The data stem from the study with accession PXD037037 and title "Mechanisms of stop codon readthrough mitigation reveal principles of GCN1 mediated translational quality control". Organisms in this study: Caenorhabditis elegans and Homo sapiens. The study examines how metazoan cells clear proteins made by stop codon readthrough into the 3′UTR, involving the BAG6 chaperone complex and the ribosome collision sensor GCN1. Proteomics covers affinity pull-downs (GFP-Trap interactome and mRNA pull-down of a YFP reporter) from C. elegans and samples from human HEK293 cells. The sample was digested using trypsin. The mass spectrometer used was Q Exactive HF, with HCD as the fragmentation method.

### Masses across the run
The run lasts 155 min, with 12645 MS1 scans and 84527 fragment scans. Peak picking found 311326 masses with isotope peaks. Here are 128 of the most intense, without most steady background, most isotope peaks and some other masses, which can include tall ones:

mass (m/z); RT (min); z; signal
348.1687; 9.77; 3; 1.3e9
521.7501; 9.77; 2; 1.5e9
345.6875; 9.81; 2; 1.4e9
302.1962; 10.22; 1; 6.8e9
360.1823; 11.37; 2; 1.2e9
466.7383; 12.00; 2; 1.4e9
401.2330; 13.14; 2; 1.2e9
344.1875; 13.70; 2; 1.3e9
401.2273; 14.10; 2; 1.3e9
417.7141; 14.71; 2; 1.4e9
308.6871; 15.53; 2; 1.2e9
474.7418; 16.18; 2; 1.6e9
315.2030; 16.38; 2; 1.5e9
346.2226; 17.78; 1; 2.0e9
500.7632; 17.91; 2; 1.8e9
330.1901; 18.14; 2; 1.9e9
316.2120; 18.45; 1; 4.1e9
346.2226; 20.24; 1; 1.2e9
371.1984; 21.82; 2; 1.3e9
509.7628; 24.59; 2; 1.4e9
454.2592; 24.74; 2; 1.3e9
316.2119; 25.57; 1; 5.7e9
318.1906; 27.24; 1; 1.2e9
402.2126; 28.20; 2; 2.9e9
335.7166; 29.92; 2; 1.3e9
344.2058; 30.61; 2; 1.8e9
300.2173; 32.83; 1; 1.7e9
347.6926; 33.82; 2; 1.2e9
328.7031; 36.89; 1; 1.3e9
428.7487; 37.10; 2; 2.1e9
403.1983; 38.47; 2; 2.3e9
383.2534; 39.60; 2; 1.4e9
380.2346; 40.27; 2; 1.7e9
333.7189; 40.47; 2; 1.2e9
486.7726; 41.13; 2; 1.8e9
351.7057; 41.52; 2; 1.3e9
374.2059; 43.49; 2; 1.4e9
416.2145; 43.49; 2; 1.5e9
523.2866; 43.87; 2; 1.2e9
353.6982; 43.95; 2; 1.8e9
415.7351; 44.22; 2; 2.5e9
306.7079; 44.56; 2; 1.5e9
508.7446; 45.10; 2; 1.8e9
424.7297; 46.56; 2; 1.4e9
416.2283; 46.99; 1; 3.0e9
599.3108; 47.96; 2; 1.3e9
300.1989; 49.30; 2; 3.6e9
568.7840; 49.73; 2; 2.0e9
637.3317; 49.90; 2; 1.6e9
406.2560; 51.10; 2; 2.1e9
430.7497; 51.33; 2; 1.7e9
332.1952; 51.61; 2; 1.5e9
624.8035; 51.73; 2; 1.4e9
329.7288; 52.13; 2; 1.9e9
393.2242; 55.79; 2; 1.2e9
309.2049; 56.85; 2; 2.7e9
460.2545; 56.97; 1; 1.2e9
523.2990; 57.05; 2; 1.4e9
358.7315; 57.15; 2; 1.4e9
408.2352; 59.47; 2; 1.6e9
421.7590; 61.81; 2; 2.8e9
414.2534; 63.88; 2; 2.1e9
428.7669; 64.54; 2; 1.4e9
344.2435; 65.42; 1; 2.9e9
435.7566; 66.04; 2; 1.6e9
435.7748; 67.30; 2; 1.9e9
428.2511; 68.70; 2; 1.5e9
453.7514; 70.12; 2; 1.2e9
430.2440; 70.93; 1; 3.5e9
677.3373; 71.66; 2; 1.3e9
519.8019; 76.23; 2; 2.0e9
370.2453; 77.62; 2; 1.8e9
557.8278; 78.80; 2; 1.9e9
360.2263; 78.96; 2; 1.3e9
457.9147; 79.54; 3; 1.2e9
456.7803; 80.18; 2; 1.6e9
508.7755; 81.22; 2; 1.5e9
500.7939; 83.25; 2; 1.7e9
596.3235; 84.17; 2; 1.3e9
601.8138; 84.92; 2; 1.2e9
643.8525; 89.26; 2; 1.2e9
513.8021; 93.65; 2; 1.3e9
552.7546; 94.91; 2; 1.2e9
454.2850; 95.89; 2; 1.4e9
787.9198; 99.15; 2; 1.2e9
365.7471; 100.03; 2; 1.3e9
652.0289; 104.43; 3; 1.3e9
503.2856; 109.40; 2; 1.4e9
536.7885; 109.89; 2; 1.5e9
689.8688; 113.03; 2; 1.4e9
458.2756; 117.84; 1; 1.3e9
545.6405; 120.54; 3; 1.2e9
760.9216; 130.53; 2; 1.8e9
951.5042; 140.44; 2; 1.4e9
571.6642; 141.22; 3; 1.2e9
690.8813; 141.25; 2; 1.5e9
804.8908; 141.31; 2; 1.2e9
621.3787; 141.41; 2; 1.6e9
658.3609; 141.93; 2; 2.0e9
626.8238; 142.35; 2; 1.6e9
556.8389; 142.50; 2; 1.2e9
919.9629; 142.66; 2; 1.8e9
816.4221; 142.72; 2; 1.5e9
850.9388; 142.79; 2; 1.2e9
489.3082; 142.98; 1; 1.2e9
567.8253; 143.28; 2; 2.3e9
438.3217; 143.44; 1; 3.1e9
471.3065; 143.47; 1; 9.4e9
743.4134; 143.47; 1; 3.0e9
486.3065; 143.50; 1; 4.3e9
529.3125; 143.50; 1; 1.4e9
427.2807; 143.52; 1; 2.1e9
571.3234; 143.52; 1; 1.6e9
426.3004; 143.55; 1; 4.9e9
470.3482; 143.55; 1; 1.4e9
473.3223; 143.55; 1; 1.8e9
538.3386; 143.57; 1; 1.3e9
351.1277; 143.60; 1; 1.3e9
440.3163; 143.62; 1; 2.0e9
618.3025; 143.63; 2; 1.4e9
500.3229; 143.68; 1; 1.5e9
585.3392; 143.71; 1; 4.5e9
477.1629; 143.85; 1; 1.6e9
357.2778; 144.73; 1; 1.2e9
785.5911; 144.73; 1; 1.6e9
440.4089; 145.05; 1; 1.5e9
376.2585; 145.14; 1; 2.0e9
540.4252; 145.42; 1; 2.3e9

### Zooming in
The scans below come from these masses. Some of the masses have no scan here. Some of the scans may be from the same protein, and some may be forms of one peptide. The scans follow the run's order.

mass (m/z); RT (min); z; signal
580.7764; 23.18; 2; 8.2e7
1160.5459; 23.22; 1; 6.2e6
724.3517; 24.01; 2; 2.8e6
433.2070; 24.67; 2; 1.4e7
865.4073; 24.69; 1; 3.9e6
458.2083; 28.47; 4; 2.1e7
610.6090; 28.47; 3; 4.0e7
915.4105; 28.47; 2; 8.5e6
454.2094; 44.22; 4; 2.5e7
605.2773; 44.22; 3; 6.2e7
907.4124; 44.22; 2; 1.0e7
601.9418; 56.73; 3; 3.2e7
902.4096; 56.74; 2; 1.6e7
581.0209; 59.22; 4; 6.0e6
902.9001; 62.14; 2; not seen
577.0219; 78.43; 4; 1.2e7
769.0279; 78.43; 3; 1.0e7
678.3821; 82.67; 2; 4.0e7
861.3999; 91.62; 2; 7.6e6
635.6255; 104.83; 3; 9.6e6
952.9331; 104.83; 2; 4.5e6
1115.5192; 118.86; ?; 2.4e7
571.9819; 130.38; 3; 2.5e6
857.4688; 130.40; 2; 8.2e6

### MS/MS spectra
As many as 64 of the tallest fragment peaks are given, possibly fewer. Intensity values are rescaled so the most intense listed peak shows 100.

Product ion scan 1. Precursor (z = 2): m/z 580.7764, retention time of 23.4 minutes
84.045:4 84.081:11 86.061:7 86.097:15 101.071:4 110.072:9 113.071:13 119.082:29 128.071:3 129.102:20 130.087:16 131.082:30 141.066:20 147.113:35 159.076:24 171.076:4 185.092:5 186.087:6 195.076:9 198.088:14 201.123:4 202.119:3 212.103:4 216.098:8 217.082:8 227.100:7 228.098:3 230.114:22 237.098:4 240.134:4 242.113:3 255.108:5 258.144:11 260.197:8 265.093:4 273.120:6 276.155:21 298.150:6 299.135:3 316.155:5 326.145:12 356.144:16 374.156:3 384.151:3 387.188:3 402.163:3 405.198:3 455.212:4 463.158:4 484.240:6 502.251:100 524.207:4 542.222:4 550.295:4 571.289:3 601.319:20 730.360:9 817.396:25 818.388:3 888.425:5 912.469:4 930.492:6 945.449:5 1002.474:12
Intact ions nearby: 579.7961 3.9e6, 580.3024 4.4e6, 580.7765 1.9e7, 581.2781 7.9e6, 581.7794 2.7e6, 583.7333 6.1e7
Peptide matches:
1. GTGGASEVPEEK (prob. 0.99)
Labelled peaks: [(502.251, "y4"), (147.113, "y1"), (131.082, "a2"), (817.396, "y7"), (159.076, "b2"), (276.155, "y2"), (601.319, "y5"), (129.102, "y1-18"), (141.066, "b2-18"), (356.144, "int(PEE)"), (130.087, "y1-17"), (198.088, "b3-18"), (326.145, "b5-18"), (1002.474, "y10"), (258.144, "y2-18"), (84.081, "imm K-17"), (730.360, "y6"), (216.098, "b3"), (217.082, "int(SE)"), (227.100, "int(PE)"), (186.087, "int(GGA)"), (273.120, "b4"), (484.240, "y4-18"), (945.449, "y9"), (888.425, "y8"), (255.108, "b4-18"), (455.212, "int(EVPE)"), (84.045, "imm E-18"), (542.222, "b7-18"), (387.188, "y3-18"), (405.198, "y3")]

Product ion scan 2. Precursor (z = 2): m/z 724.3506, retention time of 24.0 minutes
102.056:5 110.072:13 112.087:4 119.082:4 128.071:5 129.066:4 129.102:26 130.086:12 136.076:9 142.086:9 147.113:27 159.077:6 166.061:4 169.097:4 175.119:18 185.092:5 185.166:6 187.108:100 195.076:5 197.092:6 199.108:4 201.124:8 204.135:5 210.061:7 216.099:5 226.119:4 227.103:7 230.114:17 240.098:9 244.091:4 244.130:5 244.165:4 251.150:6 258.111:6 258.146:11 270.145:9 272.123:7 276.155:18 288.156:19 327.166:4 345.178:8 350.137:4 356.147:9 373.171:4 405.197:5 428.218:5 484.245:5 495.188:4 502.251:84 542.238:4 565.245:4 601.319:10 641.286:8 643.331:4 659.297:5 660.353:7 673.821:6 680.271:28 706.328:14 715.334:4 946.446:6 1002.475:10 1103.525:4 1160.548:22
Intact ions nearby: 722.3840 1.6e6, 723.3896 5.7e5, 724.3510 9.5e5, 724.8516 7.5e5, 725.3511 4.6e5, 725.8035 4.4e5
Against scan 1, this peptide measures about 287.15 Da heavier. Shared peaks include scan 1's y1, y2, y3, y4, y5 and y10.
Peptide matches:
1. TK[+58.0055]GTGGASEVPEEK (prob. 0.75)
Labelled peaks: [(502.251, "y4"), (147.113, "y1"), (129.102, "y1-18"), (1160.548, "y12"), (288.156, "b2"), (276.155, "y2"), (130.086, "y1-17"), (258.146, "y2-18"), (601.319, "y5"), (1002.475, "y10"), (270.145, "b2-18"), (356.147, "int(PEE)"), (345.178, "b3"), (673.821, "y13^2"), (946.446, "b10"), (102.056, "imm E"), (428.218, "b4-18"), (405.197, "y3"), (484.245, "y4-18"), (216.099, "int(GTG)"), (327.166, "b3-18"), (1103.525, "y11")]

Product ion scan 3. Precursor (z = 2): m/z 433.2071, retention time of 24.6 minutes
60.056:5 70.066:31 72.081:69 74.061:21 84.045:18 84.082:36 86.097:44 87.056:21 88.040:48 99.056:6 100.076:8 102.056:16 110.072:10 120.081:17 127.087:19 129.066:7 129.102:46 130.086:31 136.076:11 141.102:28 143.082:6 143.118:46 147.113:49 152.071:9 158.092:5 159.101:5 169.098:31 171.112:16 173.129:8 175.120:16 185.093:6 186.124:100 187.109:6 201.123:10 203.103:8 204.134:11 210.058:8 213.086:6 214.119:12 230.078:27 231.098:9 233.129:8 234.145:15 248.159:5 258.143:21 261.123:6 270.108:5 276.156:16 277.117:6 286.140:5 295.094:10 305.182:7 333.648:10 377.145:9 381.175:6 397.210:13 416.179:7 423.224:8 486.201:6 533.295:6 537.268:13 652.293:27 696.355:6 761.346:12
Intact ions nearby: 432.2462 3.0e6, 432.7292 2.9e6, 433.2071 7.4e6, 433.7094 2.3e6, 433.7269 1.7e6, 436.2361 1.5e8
Peptide matches:
1. NVDNFEK (prob. 0.99)
Labelled peaks: [(186.124, "a2"), (72.081, "imm V"), (147.113, "y1"), (88.040, "imm D"), (129.102, "y1-18"), (84.082, "imm K-17"), (130.086, "y1-17"), (652.293, "y5"), (87.056, "a1"), (258.143, "y2-18"), (84.045, "imm E-18"), (120.081, "imm F"), (276.156, "y2"), (102.056, "imm E"), (537.268, "y4"), (214.119, "b2"), (377.145, "int(DNF)"), (423.224, "y3")]

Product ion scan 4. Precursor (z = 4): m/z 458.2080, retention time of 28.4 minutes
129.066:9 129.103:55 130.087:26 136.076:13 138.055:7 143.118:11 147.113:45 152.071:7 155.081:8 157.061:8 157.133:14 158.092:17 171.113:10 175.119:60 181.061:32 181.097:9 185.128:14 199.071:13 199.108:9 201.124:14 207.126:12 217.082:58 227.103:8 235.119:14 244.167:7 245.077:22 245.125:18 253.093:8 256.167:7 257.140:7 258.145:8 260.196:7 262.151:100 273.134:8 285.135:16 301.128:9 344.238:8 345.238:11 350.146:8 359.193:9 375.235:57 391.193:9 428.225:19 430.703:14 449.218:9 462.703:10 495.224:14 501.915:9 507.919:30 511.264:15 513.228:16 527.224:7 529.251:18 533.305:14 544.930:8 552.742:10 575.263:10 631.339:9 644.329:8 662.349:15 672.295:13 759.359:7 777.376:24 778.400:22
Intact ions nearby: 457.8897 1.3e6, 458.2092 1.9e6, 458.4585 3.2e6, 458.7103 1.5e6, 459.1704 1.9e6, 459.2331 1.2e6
Peptide matches:
1. DEVRGDM[+15.9949]PHDEGTLSR (prob. 0.99)
Labelled peaks: [(262.151, "y2"), (175.119, "y1"), (217.082, "a2"), (375.235, "y3"), (777.376, "y7"), (245.077, "b2"), (428.225, "int(VRGD)"), (245.125, "y2-17"), (529.251, "y14^3"), (158.092, "y1-17"), (662.349, "y6"), (533.305, "y5"), (672.295, "b6"), (359.193, "int(GTLS)"), (350.146, "int(PHD)"), (759.359, "y7-18"), (527.224, "b9^2")]

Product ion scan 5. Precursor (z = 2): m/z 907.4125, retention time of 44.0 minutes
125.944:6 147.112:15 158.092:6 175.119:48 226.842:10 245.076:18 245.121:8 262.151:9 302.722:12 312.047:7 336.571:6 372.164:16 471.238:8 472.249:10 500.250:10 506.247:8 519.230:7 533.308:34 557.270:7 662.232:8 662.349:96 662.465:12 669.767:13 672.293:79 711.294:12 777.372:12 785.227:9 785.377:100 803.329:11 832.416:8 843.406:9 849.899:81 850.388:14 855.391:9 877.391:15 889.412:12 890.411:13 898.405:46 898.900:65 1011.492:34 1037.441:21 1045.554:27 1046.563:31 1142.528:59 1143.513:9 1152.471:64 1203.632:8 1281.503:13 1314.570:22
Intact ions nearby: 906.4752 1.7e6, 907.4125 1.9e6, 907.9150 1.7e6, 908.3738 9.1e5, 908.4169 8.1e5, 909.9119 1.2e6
Against scan 4, this peptide measures about 15.99 Da lighter. The peaks in common include that scan's b2, b6, y1, y2, y5, y6 and y7. Shifted by that mass, divided by the ion's charge: scan 4's b9^2 to 519.230.
Peptide matches:
1. DEVRGDMPHDEGTLSR (prob. 0.99)
Labelled peaks: [(785.377, "y14^2"), (662.349, "y6"), (849.899, "y15^2"), (672.293, "b6"), (898.900, "precursor-17^2"), (1152.471, "b10"), (1142.528, "y10"), (175.119, "y1"), (898.405, "precursor-18^2"), (533.308, "y5"), (1011.492, "y9"), (1314.570, "y12"), (1037.441, "b9"), (245.076, "b2"), (1281.503, "b11"), (669.767, "b12^2"), (711.294, "b13-18^2"), (777.372, "y7"), (803.329, "b7"), (472.249, "a4"), (500.250, "b4"), (262.151, "y2"), (506.247, "y9^2"), (245.121, "y2-17"), (519.230, "b9^2"), (557.270, "b5"), (158.092, "y1-17")]

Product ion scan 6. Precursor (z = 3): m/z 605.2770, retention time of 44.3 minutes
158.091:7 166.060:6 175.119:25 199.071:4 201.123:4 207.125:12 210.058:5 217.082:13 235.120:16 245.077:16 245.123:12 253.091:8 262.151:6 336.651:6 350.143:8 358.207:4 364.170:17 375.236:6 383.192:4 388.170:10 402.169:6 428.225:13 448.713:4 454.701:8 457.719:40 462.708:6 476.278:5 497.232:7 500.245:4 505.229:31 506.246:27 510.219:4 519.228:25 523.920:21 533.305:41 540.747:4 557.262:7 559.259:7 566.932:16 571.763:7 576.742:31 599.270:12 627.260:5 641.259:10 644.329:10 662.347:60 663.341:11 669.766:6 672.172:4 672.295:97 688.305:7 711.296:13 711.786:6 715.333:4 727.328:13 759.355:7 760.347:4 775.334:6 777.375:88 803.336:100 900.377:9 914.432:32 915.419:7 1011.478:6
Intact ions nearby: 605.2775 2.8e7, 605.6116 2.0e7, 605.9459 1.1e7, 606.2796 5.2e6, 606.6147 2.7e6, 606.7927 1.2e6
The same neutral mass as scan 5, in a different charge state and at about the same time. Recurring here: that scan's b12^2, y1, y2, y5, y6, y7, y9 and y9^2.
Peptide matches:
1. DEVRGDMPHDEGTLSR (prob. 0.99)
Labelled peaks: [(803.336, "b7"), (672.295, "b6"), (777.375, "y7"), (662.347, "y6"), (533.305, "y5"), (457.719, "y8^2"), (914.432, "y8"), (576.742, "b10^2"), (506.246, "y9^2"), (519.228, "b9^2"), (175.119, "y1"), (523.920, "y14^3"), (566.932, "y15^3"), (245.077, "b2"), (235.120, "int(PH)"), (217.082, "a2"), (711.296, "b13-18^2"), (727.328, "y13-17^2"), (428.225, "int(VRGD)"), (207.125, "int(PH-28)"), (599.270, "precursor-18^3"), (245.123, "y2-17"), (641.259, "b11^2"), (644.329, "y6-18"), (350.143, "int(PHD)"), (253.091, "int(HD)"), (571.763, "y10^2"), (158.091, "y1-17"), (759.355, "y7-18"), (557.262, "b5"), (669.766, "b12^2"), (262.151, "y2"), (711.786, "b13-17^2"), (1011.478, "y9"), (375.236, "y3"), (402.169, "b7^2"), (336.651, "b6^2"), (476.278, "y4"), (500.245, "b4"), (760.347, "y7-17"), (358.207, "y3-17"), (201.123, "int(LS)"), (510.219, "b9-18^2"), (448.713, "y8-18^2")]

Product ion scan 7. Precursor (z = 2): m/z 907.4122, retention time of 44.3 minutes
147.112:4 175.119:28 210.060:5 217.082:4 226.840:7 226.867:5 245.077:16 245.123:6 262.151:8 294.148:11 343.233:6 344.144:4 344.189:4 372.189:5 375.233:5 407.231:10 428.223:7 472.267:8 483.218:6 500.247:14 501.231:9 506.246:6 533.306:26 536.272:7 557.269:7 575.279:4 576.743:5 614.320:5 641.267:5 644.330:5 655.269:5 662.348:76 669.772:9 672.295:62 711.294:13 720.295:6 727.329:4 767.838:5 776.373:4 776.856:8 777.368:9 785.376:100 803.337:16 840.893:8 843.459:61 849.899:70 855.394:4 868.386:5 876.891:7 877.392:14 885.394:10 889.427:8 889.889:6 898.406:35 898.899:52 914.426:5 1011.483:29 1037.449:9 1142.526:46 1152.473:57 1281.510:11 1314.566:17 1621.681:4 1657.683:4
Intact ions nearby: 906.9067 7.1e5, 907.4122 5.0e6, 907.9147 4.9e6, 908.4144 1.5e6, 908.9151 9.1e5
Same precursor as scan 5 and at about the same time. The peaks in common include that scan's y6, y7, y9, y9^2, y10, y12, y14^2 and y15^2.
Peptide matches:
1. DEVRGDMPHDEGTLSR (prob. 0.99)
Labelled peaks: [(785.376, "y14^2"), (662.348, "y6"), (849.899, "y15^2"), (672.295, "b6"), (1152.473, "b10"), (898.899, "precursor-17^2"), (1142.526, "y10"), (898.406, "precursor-18^2"), (1011.483, "y9"), (175.119, "y1"), (533.306, "y5"), (1314.566, "y12"), (245.077, "b2"), (803.337, "b7"), (500.247, "b4"), (711.294, "b13-18^2"), (1281.510, "b11"), (777.368, "y7"), (1037.449, "b9"), (669.772, "b12^2"), (262.151, "y2"), (840.893, "y15-18^2"), (776.856, "y14-17^2"), (428.223, "int(VRGD)"), (557.269, "b5"), (506.246, "y9^2"), (245.123, "y2-17"), (483.218, "b4-17"), (720.295, "b13^2"), (576.743, "b10^2"), (644.330, "y6-18"), (641.267, "b11^2"), (375.233, "y3"), (655.269, "b6-17"), (767.838, "b14-18^2"), (914.426, "y8"), (776.373, "y14-18^2"), (217.082, "a2"), (1621.681, "b15-18"), (727.329, "y13-17^2"), (344.144, "b3")]

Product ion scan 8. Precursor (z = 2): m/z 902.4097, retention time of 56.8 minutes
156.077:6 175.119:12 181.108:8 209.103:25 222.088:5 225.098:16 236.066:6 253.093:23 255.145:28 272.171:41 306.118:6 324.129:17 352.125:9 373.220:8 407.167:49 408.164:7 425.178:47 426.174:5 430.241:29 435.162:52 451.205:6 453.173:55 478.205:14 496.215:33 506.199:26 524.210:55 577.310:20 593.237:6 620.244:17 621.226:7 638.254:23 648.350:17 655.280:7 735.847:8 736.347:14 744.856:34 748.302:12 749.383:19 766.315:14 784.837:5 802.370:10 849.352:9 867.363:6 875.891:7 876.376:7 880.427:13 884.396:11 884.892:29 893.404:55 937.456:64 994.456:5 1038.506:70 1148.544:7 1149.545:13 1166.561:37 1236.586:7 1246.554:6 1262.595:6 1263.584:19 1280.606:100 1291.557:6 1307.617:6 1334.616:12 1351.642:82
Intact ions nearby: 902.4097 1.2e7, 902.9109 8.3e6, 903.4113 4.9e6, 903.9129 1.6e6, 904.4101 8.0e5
Peptide matches:
1. EADHANQTGMTAFGTPR (prob. 0.99)
Labelled peaks: [(1280.606, "y12"), (1351.642, "y13"), (1038.506, "y10"), (937.456, "y9"), (453.173, "b4"), (893.404, "precursor-18^2"), (524.210, "b5"), (435.162, "b4-18"), (425.178, "b8-18^2"), (272.171, "y2"), (1166.561, "y11"), (744.856, "y14^2"), (496.215, "a5"), (430.241, "y4"), (255.145, "y2-17"), (506.199, "b5-18"), (209.103, "int(HA)"), (638.254, "b6"), (253.093, "int(DH)"), (577.310, "y5"), (1263.584, "y12-17"), (648.350, "y6"), (324.129, "int(ADH)"), (620.244, "b6-18"), (225.098, "int(DH-28)"), (766.315, "b7"), (736.347, "y14-17^2"), (880.427, "y8"), (1149.545, "y11-17"), (748.302, "b7-18"), (1334.616, "y13-17"), (175.119, "y1"), (802.370, "y15^2"), (849.352, "b8-18"), (735.847, "y14-18^2"), (181.108, "int(HA-28)"), (373.220, "y3"), (621.226, "b6-17"), (1148.544, "y11-18"), (451.205, "int(HANQ)"), (867.363, "b8"), (1262.595, "y12-18")]

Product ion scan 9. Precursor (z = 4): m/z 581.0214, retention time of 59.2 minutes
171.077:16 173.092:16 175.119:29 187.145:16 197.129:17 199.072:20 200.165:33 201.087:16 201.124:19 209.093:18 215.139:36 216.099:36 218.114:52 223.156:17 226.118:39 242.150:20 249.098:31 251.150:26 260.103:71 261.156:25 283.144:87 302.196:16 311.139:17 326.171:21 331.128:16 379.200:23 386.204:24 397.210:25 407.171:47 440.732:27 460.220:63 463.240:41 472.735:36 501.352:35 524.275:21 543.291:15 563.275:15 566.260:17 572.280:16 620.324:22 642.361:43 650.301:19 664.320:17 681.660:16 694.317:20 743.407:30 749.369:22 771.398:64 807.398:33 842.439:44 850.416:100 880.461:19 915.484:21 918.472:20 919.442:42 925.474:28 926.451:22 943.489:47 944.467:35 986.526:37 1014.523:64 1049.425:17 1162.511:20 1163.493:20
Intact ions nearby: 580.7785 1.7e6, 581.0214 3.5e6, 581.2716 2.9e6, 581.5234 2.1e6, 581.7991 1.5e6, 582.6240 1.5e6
Peptide matches:
1. TNDQDRDSQGFIHLQM[+15.9949]GTNK (prob. 0.90)
Labelled peaks: [(216.099, "b2"), (472.735, "y8^2"), (944.467, "y8"), (807.398, "y7"), (743.407, "y7-64"), (261.156, "y2"), (926.451, "y8-18"), (694.317, "y6"), (199.072, "b2-17"), (880.461, "y8-64"), (664.320, "y17^3"), (566.260, "y5"), (173.092, "y3-17^2"), (331.128, "b3")]

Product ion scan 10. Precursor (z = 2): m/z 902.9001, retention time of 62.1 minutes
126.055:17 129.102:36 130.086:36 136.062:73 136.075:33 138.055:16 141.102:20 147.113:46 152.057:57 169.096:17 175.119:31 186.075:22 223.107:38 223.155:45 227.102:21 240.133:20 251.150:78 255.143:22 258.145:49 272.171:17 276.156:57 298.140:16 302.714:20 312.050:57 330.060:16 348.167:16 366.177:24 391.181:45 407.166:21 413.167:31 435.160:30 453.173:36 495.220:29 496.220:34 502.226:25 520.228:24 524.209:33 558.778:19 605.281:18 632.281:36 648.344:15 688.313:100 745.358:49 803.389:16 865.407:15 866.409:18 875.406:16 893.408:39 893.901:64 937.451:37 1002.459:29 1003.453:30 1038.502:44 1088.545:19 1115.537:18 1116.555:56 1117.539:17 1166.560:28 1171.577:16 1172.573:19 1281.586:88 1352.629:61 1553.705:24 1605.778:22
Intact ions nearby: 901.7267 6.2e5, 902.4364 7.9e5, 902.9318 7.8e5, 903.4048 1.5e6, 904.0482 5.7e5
Compared with scan 8, this peptide measures about 0.98 Da heavier. Shared peaks include scan 8's b4, b5, y1, y2, y6, y9, y10 and y11. Shifted by that mass: that scan's y12 to 1281.586, y13 to 1352.629.
Peptide matches:
1. EADHAN[+0.9840]QTGMTAFGTPR (prob. 0.98)
Labelled peaks: [(1281.586, "y12"), (1352.629, "y13"), (1038.502, "y10"), (937.451, "y9"), (453.173, "b4"), (524.209, "b5"), (175.119, "y1"), (435.160, "b4-18"), (1166.560, "y11"), (255.143, "y2-17"), (272.171, "y2"), (648.344, "y6")]

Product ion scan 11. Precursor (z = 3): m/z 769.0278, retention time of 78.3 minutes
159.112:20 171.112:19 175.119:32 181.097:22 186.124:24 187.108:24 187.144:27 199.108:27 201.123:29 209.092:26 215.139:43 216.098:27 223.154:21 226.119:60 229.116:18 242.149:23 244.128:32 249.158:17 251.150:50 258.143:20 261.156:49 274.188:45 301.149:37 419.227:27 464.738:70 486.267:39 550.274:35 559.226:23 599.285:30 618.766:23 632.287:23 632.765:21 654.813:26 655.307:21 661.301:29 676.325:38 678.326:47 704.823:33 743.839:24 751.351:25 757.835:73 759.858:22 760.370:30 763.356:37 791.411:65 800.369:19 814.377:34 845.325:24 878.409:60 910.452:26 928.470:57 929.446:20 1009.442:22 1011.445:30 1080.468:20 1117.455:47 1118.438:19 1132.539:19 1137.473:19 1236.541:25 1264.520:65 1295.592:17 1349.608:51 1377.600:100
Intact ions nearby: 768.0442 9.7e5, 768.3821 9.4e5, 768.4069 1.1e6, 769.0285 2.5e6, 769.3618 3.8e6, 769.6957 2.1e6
Compared with scan 9, the neutral mass is about 15.99 Da lighter. Shared peaks include that scan's b2 and y2. Shifted by that mass, divided by the ion's charge: scan 9's y5 to 550.274, y6 to 678.326, y7 to 791.411, y8 to 928.470, y8^2 to 464.738.
Peptide matches:
1. TNDQDRDSQGFIHLQMGTNK (prob. 0.99)
Labelled peaks: [(1377.600, "b12"), (757.835, "b13^2"), (464.738, "y8^2"), (791.411, "y7"), (1264.520, "b11"), (878.409, "b15^2"), (928.470, "y8"), (1349.608, "a12"), (251.150, "int(IH)"), (261.156, "y2"), (678.326, "y6"), (1117.455, "b10"), (763.356, "precursor-17^3"), (550.274, "y5"), (814.377, "b14^2"), (244.128, "y2-17"), (661.301, "y6-17"), (216.098, "b2"), (419.227, "y4"), (910.452, "y8-18"), (559.226, "b10^2"), (242.149, "int(LQ)"), (632.765, "b11^2"), (223.154, "int(IH-28)")]

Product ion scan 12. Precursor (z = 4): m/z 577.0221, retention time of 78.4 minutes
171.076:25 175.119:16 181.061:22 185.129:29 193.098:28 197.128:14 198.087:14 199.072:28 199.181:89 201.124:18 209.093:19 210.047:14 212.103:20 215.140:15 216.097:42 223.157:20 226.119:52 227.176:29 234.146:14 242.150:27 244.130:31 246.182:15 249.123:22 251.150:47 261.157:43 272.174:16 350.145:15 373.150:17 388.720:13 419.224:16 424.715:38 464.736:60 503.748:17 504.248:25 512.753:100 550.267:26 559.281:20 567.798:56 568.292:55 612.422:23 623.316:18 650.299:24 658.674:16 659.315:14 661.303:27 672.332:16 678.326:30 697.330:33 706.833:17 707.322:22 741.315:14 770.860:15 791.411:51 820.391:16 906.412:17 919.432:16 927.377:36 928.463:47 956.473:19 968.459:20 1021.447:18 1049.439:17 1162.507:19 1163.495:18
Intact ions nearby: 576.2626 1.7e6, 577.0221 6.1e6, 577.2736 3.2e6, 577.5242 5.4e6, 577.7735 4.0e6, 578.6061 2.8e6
The same neutral mass as scan 11, at another charge and at about the same time. Shared peaks include scan 11's b2, y2, y4, y5, y6, y7, y8 and y8^2.
Peptide matches:
1. TNDQDRDSQGFIHLQMGTNK (prob. 0.90)
Labelled peaks: [(464.736, "y8^2"), (791.411, "y7"), (928.463, "y8"), (261.157, "y2"), (216.097, "b2"), (697.330, "y18^3"), (244.130, "y2-17"), (678.326, "y6"), (199.072, "b2-17"), (661.303, "y6-17"), (550.267, "y5"), (623.316, "y11^2"), (419.224, "y4"), (198.087, "b2-18")]

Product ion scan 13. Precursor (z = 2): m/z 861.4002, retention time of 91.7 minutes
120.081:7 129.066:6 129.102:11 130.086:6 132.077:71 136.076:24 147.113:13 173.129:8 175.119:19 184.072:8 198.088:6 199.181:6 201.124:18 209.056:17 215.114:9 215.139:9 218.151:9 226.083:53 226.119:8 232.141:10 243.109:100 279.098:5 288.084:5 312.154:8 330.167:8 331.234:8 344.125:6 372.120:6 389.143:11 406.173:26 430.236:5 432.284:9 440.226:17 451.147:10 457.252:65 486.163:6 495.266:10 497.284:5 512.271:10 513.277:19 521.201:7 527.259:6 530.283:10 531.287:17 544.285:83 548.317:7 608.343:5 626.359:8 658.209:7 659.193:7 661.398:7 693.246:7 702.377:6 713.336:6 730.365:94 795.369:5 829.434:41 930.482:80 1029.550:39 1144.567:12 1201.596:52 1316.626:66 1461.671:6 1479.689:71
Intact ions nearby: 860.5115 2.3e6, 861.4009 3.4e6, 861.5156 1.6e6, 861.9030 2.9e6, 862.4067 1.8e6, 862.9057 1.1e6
Peptide matches:
1. NQYDGDVTVWSPQGR (prob. 0.99)
Labelled peaks: [(243.109, "b2"), (730.365, "y6"), (544.285, "y5"), (930.482, "y8"), (1479.689, "y13"), (1316.626, "y12"), (457.252, "y4"), (226.083, "b2-17"), (1201.596, "y11"), (829.434, "y7"), (1029.550, "y9"), (406.173, "b3"), (136.076, "imm Y"), (175.119, "y1"), (201.124, "int(VT)"), (440.226, "y4-17"), (1144.567, "y10"), (389.143, "b3-17"), (232.141, "y2"), (451.147, "int(YDGD)"), (215.114, "a2"), (173.129, "int(VT-28)"), (226.119, "int(PQ)"), (521.201, "b4"), (693.246, "b6"), (713.336, "y6-17"), (527.259, "y5-17"), (1461.671, "y13-18"), (279.098, "int(YD)"), (288.084, "int(DGD)"), (795.369, "y14-18^2")]

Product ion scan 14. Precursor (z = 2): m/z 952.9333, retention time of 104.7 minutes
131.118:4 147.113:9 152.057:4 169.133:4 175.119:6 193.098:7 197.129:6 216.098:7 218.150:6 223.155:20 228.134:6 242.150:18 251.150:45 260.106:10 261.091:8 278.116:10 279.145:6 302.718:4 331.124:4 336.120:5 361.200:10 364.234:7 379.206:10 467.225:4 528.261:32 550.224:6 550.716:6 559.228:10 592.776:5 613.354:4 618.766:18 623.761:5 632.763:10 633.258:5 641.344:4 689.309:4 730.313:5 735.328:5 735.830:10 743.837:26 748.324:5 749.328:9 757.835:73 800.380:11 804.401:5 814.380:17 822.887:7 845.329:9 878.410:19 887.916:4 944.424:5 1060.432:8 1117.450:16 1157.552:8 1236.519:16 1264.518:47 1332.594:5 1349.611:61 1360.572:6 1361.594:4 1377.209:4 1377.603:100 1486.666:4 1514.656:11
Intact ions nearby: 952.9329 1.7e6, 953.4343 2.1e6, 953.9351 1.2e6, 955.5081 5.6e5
Against scan 12, this peptide measures about 400.21 Da lighter. Shared peaks include that scan's b2. Moved by the same mass: scan 12's y6 to 278.116 (y2 here), y8 to 528.261 (y4 here).
Peptide matches:
1. TNDQDRDSQGFIHLQM (prob. 0.99)
Labelled peaks: [(1377.603, "b12"), (757.835, "b13^2"), (1349.611, "a12"), (1264.518, "b11"), (251.150, "int(IH)"), (528.261, "y4"), (223.155, "int(IH-28)"), (878.410, "b15^2"), (242.150, "int(LQ)"), (814.380, "b14^2"), (1236.519, "a11"), (1117.450, "b10"), (1514.656, "b13"), (379.206, "int(HLQ)"), (278.116, "y2"), (260.106, "y2-18"), (559.228, "b10^2"), (632.763, "b11^2"), (845.329, "b7"), (749.328, "b13-17^2"), (1157.552, "y10-18"), (261.091, "y2-17"), (1060.432, "b9"), (216.098, "b2"), (364.234, "int(IHL)"), (1360.572, "b12-17"), (550.716, "b10-17^2"), (550.224, "b10-18^2"), (944.424, "precursor-17^2"), (730.313, "b6"), (623.761, "b11-18^2"), (689.309, "b12^2"), (641.344, "y5"), (1486.666, "a13"), (331.124, "b3")]

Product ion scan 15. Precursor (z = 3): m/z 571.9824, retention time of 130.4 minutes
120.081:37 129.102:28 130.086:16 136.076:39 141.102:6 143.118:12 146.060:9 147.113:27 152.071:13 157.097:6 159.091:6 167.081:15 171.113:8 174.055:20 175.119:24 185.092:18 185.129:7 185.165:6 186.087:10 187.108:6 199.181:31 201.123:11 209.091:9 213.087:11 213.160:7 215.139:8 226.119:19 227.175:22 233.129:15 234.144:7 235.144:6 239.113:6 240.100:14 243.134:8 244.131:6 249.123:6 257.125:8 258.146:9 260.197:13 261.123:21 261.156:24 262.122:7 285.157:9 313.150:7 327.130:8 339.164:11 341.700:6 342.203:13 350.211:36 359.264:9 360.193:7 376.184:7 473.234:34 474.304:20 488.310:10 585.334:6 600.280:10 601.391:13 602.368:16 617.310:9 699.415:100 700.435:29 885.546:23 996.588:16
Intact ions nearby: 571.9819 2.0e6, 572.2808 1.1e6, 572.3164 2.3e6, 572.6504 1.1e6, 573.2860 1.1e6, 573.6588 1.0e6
Peptide matches:
1. QQVNFTPSIPQSVLR (prob. 0.99)
Labelled peaks: [(699.415, "y6"), (120.081, "imm F"), (350.211, "y6^2"), (175.119, "y1"), (474.304, "y4"), (602.368, "y5"), (996.588, "y9"), (240.100, "b2-17"), (339.164, "b3-17"), (600.280, "b5-17"), (617.310, "b5"), (257.125, "b2"), (313.150, "int(PQS)"), (239.113, "b2-18"), (341.700, "y6-17^2"), (585.334, "y5-17")]

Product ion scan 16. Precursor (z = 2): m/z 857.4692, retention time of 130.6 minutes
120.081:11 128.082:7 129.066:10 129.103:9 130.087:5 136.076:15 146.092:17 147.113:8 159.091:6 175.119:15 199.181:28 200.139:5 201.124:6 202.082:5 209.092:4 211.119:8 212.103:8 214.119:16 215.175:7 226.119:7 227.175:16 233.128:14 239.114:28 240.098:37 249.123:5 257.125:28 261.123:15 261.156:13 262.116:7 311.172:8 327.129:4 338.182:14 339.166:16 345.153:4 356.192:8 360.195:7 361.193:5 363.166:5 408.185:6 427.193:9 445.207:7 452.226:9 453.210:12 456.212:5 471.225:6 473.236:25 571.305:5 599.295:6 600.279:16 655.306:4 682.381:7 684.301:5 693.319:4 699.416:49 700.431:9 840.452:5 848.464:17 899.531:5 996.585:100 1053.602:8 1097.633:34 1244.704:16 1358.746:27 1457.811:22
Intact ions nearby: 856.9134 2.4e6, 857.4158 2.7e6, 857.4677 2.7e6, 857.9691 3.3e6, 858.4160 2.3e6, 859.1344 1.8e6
Same neutral mass as scan 15, in a different charge state and at about the same time. Recurring here: that scan's b2, y1, y6 and y9.
Peptide matches:
1. QQVNFTPSIPQSVLR (prob. 0.99)
Labelled peaks: [(996.585, "y9"), (699.416, "y6"), (240.098, "b2-17"), (1097.633, "y10"), (239.114, "b2-18"), (257.125, "b2"), (1358.746, "y12"), (1457.811, "y13"), (848.464, "precursor-18^2"), (600.279, "b5-17"), (214.119, "int(VN)"), (1244.704, "y11"), (339.166, "b3-17"), (175.119, "y1"), (338.182, "b3-18"), (453.210, "b4-17"), (120.081, "imm F"), (452.226, "b4-18"), (356.192, "b3"), (226.119, "int(PQ)"), (201.124, "int(SI)"), (599.295, "b5-18"), (249.123, "int(FT)"), (363.166, "int(NFT)"), (899.531, "y8")]

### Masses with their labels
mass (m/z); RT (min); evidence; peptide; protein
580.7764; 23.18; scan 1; GTGGASEVPEEK; clik-1
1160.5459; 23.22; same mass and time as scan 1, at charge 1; GTGGASEVPEEK; clik-1
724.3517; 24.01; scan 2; TK[+58.0055]GTGGASEVPEEK (uncertain); clik-1, if the peptide is right
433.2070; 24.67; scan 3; NVDNFEK; pas-6
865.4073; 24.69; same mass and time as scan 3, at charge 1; NVDNFEK; pas-6
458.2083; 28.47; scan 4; DEVRGDM[+15.9949]PHDEGTLSR; clik-1
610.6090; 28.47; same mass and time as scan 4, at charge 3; DEVRGDM[+15.9949]PHDEGTLSR; clik-1
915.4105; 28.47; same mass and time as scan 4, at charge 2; DEVRGDM[+15.9949]PHDEGTLSR; clik-1
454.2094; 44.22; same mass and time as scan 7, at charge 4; DEVRGDMPHDEGTLSR; clik-1
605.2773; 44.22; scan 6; DEVRGDMPHDEGTLSR; clik-1
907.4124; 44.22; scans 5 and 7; DEVRGDMPHDEGTLSR; clik-1
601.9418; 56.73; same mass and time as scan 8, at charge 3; EADHANQTGMTAFGTPR; clik-1
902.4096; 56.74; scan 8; EADHANQTGMTAFGTPR; clik-1
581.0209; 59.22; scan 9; TNDQDRDSQGFIHLQM[+15.9949]GTNK; clik-1
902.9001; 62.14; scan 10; EADHAN[+0.9840]QTGMTAFGTPR; clik-1
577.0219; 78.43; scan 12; TNDQDRDSQGFIHLQMGTNK; clik-1
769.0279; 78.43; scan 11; TNDQDRDSQGFIHLQMGTNK; clik-1
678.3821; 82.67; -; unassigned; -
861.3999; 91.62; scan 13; NQYDGDVTVWSPQGR; pas-6
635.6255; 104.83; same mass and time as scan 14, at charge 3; TNDQDRDSQGFIHLQM; clik-1
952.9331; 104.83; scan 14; TNDQDRDSQGFIHLQM; clik-1
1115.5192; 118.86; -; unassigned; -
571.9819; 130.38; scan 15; QQVNFTPSIPQSVLR; clik-1
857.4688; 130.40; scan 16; QQVNFTPSIPQSVLR; clik-1

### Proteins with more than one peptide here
- Scans 1, 4, 5, 6, 7, 8, 9, 10, 11, 12, 14, 15 and 16: 6 peptides of Calponin-like protein OV9M (clik-1, Q23050). These scans cover residues 63-77, 182-193, 230-249, 271-286 and 379-395 of its 406 residues. Scan 2 may belong here too.
- Scans 3 and 13: 2 peptides of Proteasome subunit alpha type-1 (pas-6, O44156). These scans cover residues 4-18 and 175-181 of its 260 residues.